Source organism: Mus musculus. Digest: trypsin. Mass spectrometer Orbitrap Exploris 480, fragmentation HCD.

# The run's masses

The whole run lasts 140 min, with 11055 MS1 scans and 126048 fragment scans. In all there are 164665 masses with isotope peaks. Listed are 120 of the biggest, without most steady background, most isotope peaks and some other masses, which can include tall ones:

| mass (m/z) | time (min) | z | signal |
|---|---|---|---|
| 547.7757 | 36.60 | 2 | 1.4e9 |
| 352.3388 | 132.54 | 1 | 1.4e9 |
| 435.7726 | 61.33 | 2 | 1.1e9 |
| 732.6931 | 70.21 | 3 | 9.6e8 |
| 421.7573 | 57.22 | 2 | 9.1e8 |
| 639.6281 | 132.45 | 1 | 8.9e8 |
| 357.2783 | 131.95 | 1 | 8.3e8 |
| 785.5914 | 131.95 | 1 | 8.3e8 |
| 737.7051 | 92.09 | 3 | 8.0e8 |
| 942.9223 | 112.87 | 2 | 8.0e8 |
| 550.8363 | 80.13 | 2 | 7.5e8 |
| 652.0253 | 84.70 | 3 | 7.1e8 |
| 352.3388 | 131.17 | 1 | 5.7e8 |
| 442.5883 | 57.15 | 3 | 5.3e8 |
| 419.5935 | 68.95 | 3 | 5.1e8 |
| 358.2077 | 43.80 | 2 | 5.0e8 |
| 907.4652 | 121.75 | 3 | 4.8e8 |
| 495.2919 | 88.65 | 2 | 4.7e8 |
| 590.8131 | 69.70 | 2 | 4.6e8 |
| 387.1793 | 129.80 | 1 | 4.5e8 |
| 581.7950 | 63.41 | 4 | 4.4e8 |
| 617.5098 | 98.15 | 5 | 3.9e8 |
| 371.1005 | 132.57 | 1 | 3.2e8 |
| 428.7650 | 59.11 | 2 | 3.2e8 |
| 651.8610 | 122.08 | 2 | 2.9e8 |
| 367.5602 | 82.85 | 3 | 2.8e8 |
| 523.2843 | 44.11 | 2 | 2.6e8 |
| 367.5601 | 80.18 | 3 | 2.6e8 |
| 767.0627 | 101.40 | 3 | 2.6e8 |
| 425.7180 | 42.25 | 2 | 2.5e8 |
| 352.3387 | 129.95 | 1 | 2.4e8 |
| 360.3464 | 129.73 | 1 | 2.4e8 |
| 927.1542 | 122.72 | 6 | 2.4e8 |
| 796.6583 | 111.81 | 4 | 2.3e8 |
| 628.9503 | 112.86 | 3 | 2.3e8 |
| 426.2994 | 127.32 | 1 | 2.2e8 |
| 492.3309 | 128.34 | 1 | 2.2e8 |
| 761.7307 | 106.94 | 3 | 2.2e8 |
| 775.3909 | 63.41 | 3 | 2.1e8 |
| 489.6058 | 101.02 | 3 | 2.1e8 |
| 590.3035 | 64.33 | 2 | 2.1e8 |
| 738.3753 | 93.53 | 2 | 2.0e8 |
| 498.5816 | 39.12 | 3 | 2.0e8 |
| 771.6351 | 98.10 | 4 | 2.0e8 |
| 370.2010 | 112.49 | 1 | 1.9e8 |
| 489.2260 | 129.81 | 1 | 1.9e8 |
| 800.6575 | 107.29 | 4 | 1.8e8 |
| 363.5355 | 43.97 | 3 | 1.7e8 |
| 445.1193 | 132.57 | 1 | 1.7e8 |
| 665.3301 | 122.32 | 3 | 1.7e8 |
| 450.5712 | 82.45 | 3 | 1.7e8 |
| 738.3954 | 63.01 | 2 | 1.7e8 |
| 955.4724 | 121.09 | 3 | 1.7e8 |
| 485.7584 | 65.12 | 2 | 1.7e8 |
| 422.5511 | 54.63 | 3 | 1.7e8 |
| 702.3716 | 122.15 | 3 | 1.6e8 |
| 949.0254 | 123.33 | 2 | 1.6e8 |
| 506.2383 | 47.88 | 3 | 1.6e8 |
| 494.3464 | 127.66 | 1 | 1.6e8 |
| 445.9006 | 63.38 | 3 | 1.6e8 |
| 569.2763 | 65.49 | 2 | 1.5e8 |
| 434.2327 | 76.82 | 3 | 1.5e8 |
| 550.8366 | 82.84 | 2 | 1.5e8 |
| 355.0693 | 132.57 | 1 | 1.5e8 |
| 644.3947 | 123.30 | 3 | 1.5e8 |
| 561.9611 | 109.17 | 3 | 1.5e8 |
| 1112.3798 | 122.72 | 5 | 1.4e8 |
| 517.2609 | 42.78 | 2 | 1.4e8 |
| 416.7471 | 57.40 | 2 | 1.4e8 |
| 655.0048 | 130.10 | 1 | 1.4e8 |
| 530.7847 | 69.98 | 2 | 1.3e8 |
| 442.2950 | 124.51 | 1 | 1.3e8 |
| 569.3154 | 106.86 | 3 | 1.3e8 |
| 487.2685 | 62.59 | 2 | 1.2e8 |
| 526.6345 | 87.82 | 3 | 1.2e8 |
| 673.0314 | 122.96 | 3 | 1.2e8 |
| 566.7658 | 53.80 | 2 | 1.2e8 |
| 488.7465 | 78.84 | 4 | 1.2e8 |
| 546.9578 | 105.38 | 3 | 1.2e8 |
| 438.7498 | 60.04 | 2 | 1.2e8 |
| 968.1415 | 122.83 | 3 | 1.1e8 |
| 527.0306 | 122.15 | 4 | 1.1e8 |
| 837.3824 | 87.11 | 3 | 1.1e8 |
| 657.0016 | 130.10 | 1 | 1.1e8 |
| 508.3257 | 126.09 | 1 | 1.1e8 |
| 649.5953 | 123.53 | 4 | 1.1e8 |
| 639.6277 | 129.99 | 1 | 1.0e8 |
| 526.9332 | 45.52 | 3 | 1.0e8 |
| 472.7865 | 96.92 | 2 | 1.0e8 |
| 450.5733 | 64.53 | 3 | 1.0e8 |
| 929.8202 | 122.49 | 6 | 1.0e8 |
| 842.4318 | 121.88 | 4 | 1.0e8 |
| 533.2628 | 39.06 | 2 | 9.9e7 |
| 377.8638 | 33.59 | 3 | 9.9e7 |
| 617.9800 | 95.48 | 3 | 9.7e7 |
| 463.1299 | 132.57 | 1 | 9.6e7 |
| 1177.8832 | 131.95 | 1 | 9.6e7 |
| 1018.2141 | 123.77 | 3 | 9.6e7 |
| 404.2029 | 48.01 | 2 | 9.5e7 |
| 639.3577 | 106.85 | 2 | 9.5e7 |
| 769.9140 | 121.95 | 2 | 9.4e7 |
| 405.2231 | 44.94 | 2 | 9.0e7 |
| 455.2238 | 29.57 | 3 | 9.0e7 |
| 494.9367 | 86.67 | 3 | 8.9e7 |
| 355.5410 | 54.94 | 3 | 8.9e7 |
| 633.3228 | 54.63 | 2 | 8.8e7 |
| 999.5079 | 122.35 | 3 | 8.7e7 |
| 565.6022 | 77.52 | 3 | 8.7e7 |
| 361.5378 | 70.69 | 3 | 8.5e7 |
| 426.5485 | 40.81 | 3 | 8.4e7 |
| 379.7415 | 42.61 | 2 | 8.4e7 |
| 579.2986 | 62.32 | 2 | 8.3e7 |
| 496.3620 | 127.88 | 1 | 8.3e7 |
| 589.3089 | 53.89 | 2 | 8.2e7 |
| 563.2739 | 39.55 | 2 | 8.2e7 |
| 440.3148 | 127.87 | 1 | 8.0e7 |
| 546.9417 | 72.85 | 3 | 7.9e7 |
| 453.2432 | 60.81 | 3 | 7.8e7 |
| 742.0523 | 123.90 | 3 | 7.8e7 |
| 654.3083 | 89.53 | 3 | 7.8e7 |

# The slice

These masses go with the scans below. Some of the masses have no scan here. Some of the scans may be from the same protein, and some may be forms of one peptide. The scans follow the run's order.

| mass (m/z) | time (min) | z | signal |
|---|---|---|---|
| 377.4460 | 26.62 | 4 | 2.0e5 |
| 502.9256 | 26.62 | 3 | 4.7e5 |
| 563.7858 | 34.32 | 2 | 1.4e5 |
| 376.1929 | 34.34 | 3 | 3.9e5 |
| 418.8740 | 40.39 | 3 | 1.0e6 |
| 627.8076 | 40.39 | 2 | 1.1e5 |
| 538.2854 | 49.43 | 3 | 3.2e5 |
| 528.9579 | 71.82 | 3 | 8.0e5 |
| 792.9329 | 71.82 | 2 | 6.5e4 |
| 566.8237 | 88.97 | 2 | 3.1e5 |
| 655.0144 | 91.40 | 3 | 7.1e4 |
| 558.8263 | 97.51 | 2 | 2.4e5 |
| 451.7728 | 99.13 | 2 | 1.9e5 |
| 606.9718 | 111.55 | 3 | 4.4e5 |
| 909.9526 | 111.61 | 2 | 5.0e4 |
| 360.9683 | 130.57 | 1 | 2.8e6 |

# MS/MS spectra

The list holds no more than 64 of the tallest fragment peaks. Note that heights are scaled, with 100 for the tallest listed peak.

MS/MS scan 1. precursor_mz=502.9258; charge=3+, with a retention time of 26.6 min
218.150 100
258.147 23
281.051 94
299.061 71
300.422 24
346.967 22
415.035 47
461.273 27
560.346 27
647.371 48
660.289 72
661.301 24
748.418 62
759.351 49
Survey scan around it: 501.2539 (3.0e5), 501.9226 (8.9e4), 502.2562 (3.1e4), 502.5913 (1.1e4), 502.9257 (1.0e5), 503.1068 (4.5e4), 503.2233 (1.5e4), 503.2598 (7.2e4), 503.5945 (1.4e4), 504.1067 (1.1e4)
Interpretation: KETEGDVTSVKDAK
Estimated probability: 99%
Source protein: T-complex protein 1 subunit theta (Cct8, P42932)
Peak identities:
* 218.150 = y2
* 258.147 = b2
* 461.273 = y4
* 560.346 = y5
* 647.371 = y6
* 660.289 = b6
* 748.418 = y7
* 759.351 = b7

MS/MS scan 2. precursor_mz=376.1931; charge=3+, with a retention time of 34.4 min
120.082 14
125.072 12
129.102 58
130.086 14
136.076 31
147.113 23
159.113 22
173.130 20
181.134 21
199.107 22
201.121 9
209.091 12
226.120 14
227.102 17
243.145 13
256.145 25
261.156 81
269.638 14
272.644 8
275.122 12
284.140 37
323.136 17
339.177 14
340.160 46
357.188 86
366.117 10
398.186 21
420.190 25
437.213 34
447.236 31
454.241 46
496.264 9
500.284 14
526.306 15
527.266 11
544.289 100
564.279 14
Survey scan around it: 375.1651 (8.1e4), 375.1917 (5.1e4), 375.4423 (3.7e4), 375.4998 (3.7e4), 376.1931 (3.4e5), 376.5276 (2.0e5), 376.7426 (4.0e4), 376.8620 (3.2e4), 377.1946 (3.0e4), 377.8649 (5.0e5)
Interpretation: KNNPEPWNK
Estimated probability: 99%
Source protein: Cytochrome c oxidase subunit NDUFA4 (Ndufa4, Q62425)
Peak identities:
* 129.102 = y1-H2O
* 130.086 = y1-NH3
* 147.113 = y1
* 199.107 = PE-CO internal
* 209.091 = PE-H2O internal
* 226.120 = b2-NH3
* 227.102 = PE internal
* 243.145 = b2
* 256.145 = PW-CO internal
* 261.156 = y2
* 272.644 = y4++
* 284.140 = PW internal
* 339.177 = b3-H2O
* 340.160 = b3-NH3
* 357.188 = b3
* 437.213 = b4-NH3
* 447.236 = y3
* 454.241 = b4
* 527.266 = y4-NH3
* 544.289 = y4

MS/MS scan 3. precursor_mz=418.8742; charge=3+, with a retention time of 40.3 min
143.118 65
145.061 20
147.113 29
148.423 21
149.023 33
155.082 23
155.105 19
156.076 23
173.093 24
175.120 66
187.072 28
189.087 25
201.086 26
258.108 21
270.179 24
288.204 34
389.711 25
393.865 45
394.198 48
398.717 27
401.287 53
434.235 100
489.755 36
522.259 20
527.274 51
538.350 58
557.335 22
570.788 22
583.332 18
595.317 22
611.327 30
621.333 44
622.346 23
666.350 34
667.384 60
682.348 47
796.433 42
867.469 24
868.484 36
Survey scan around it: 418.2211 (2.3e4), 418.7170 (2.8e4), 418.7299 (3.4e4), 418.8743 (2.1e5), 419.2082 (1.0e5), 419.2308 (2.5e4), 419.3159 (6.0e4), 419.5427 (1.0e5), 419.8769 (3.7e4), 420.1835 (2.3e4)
Interpretation: GGSGEAEEHLIR
Estimated probability: 99%
Source protein: Lymphocyte-specific protein 1 (Lsp1, P19973)
Peak identities:
* 145.061 = GS internal
* 173.093 = EA-CO internal
* 175.120 = y1
* 187.072 = GE internal
* 201.086 = EA internal
* 258.108 = GEA internal
* 288.204 = y2
* 389.711 = y6-H2O++
* 398.717 = y6++
* 401.287 = y3
* 434.235 = y7++
* 489.755 = y8-H2O++
* 527.274 = y9++
* 538.350 = y4
* 570.788 = y10++
* 667.384 = y5
* 796.433 = y6
* 867.469 = y7

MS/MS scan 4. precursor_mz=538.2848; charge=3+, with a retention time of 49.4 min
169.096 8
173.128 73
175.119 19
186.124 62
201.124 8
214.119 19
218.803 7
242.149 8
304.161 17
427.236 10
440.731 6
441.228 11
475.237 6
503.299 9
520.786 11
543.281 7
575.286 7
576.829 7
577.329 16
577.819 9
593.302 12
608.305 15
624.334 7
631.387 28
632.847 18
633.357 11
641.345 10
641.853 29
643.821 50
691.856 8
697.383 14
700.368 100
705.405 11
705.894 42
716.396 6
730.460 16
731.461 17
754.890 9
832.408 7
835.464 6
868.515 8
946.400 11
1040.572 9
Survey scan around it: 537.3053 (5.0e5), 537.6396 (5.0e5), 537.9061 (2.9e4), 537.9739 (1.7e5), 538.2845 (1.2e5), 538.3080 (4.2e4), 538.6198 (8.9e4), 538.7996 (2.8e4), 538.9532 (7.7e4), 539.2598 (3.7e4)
Interpretation: NVIALRDQQAAEER
Estimated probability: 90%
Source protein: Thromboxane-A synthase (Tbxas1, P36423)
Peak identities:
* 175.119 = y1
* 186.124 = a2
* 214.119 = b2
* 304.161 = y2
* 575.286 = y5
* 608.305 = y10++
* 643.821 = y11++
* 691.856 = y12-NH3++
* 700.368 = y12++

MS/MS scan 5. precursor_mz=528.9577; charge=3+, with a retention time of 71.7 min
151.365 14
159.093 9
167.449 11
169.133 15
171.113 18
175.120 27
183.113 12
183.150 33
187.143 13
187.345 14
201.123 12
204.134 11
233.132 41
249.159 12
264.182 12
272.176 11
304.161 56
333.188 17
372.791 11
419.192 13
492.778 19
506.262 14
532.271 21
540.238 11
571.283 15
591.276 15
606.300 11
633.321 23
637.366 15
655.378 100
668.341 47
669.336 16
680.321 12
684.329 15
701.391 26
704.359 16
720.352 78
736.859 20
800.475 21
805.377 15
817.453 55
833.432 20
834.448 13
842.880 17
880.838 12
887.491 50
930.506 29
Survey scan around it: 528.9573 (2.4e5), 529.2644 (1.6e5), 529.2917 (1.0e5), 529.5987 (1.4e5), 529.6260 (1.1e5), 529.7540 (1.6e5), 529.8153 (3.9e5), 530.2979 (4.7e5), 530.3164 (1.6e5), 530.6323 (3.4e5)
Interpretation: KSQPTLPISTIDER
Estimated probability: 99%
Source protein: Lymphocyte-specific protein 1 (Lsp1, P19973)
Peak identities:
* 175.120 = y1
* 304.161 = y2
* 419.192 = y3
* 532.271 = y4
* 633.321 = y5
* 637.366 = b6-H2O
* 655.378 = b6
* 720.352 = y6
* 833.432 = y7
* 930.506 = y8

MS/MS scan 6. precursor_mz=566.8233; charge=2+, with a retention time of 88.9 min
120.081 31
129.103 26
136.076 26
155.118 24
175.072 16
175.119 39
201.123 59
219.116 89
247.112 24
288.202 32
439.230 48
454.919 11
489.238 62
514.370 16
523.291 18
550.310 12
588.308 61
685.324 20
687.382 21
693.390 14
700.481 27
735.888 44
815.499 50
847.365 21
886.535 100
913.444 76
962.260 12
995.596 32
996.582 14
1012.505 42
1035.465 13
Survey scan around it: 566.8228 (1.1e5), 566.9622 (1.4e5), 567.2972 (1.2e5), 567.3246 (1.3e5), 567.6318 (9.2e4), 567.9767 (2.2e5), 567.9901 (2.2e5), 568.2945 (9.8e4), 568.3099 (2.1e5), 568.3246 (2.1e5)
Interpretation: M(+15.99)VADSVLLLR
Estimated probability: 99%
Source protein: Thromboxane-A synthase (Tbxas1, P36423)
Peak identities:
* 175.119 = y1
* 219.116 = a2
* 247.112 = b2
* 288.202 = y2
* 514.370 = y4
* 700.481 = y6
* 815.499 = y7
* 886.535 = y8
Further peaks fit a co-eluting peptide: DLGGDRLADVVVGAEGR/3 at m/z 566.96, with y5 489.238, y6 588.308, y7 687.382, b9 913.444, b10 1012.505

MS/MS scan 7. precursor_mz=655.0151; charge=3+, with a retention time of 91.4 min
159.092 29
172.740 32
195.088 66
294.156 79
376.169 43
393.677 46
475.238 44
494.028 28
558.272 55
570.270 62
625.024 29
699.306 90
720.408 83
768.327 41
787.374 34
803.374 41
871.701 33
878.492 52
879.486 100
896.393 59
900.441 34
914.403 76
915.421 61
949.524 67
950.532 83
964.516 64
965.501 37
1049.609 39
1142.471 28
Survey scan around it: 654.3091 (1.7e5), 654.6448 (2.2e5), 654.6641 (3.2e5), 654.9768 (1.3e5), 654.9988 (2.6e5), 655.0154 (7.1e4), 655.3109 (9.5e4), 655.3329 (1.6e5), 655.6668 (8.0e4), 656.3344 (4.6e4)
Interpretation: unidentified
Seems to contain ions of: GHVFEESQVAGTPMFVVK/3 at m/z 654.66, with b2 195.088, b3 294.156, b5 570.270, b6 699.306, y6 720.408, b8 914.403, y9 949.524

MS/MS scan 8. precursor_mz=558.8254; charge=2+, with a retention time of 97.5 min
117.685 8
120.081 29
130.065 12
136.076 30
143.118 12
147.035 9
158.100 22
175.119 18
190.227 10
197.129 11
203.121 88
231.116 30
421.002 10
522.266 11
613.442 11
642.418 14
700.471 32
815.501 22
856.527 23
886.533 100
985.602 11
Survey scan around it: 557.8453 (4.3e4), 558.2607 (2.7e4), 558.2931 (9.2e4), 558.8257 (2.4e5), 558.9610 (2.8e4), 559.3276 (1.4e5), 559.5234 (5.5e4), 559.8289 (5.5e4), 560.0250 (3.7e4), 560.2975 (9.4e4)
Relative to scan 6, the neutral mass is about 16.00 Da lighter. Shared peaks include scan 6's y1, y6, y7 and y8. Shifted by that mass: that scan's b2 to 231.116.
Interpretation: MVADSVLLLR
Estimated probability: 99%
Source protein: Thromboxane-A synthase (Tbxas1, P36423)
Peak identities:
* 175.119 = y1
* 203.121 = a2
* 231.116 = b2
* 613.442 = y5
* 700.471 = y6
* 815.501 = y7
* 886.533 = y8
* 985.602 = y9

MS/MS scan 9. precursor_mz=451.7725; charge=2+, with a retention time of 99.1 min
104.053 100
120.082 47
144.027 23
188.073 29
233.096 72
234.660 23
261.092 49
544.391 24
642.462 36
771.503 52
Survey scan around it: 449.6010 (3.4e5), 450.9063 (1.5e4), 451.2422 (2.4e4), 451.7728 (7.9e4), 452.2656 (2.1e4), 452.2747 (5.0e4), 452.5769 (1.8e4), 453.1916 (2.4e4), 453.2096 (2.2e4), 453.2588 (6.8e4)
Interpretation: MEVLGLLK
Estimated probability: 50%
Source protein: Thromboxane-A synthase (Tbxas1, P36423), if the peptide is right
Peak identities:
* 104.053 = immonium M
* 233.096 = a2
* 261.092 = b2
* 642.462 = y6
* 771.503 = y7

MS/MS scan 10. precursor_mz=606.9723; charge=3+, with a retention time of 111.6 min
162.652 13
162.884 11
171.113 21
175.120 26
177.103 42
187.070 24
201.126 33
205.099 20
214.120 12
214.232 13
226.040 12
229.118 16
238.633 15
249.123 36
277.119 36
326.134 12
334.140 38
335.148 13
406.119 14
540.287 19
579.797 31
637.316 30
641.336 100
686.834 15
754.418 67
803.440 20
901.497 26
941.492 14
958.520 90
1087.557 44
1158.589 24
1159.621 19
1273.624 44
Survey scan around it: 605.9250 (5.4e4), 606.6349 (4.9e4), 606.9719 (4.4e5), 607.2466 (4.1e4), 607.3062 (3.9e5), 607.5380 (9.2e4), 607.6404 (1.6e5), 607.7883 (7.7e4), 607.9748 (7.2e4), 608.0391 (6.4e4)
Interpretation: LGFEVDAEGFITHVER
Estimated probability: 99%
Source protein: Signal-induced proliferation-associated protein 1 (Sipa1, P46062)
Peak identities:
* 171.113 = b2
* 175.120 = y1
* 177.103 = GF-CO internal
* 187.070 = DA internal
* 205.099 = GF internal
* 229.118 = EV internal
* 249.123 = FE-CO internal
* 277.119 = FE internal
* 334.140 = GFE internal
* 540.287 = y4
* 579.797 = y10++
* 637.316 = y11++
* 641.336 = y5
* 686.834 = y12++
* 754.418 = y6
* 901.497 = y7
* 941.492 = y8-NH3
* 958.520 = y8
* 1087.557 = y9
* 1158.589 = y10
* 1273.624 = y11

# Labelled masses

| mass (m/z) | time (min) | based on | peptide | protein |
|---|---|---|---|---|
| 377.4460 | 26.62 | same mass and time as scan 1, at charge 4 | KETEGDVTSVKDAK | Cct8 |
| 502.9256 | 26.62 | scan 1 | KETEGDVTSVKDAK | Cct8 |
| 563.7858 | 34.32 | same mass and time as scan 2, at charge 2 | KNNPEPWNK | Ndufa4 |
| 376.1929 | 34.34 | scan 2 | KNNPEPWNK | Ndufa4 |
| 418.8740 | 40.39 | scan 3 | GGSGEAEEHLIR | Lsp1 |
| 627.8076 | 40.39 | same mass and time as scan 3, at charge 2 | GGSGEAEEHLIR | Lsp1 |
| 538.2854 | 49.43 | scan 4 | NVIALRDQQAAEER | Tbxas1 |
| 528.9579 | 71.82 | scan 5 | KSQPTLPISTIDER | Lsp1 |
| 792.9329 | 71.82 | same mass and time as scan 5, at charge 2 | KSQPTLPISTIDER | Lsp1 |
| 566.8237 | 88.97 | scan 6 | M(+15.99)VADSVLLLR | Tbxas1 |
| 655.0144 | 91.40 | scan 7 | no label | - |
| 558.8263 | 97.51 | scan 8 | MVADSVLLLR | Tbxas1 |
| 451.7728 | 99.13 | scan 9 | MEVLGLLK (uncertain) | Tbxas1, if the peptide is right |
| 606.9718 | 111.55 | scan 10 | LGFEVDAEGFITHVER | Sipa1 |
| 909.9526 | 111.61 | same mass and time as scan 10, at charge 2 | LGFEVDAEGFITHVER | Sipa1 |
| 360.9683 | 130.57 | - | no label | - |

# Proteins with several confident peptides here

- Scans 3 and 5: 2 peptides of Lymphocyte-specific protein 1 (Lsp1, P19973). These scans cover residues 150-161 and 208-221 of its 330 residues.
- Scans 4, 6 and 8: 2 peptides of Thromboxane-A synthase (Tbxas1, P36423). These scans cover residues 119-128 and 261-274 of its 533 residues. Scan 9 may belong here too.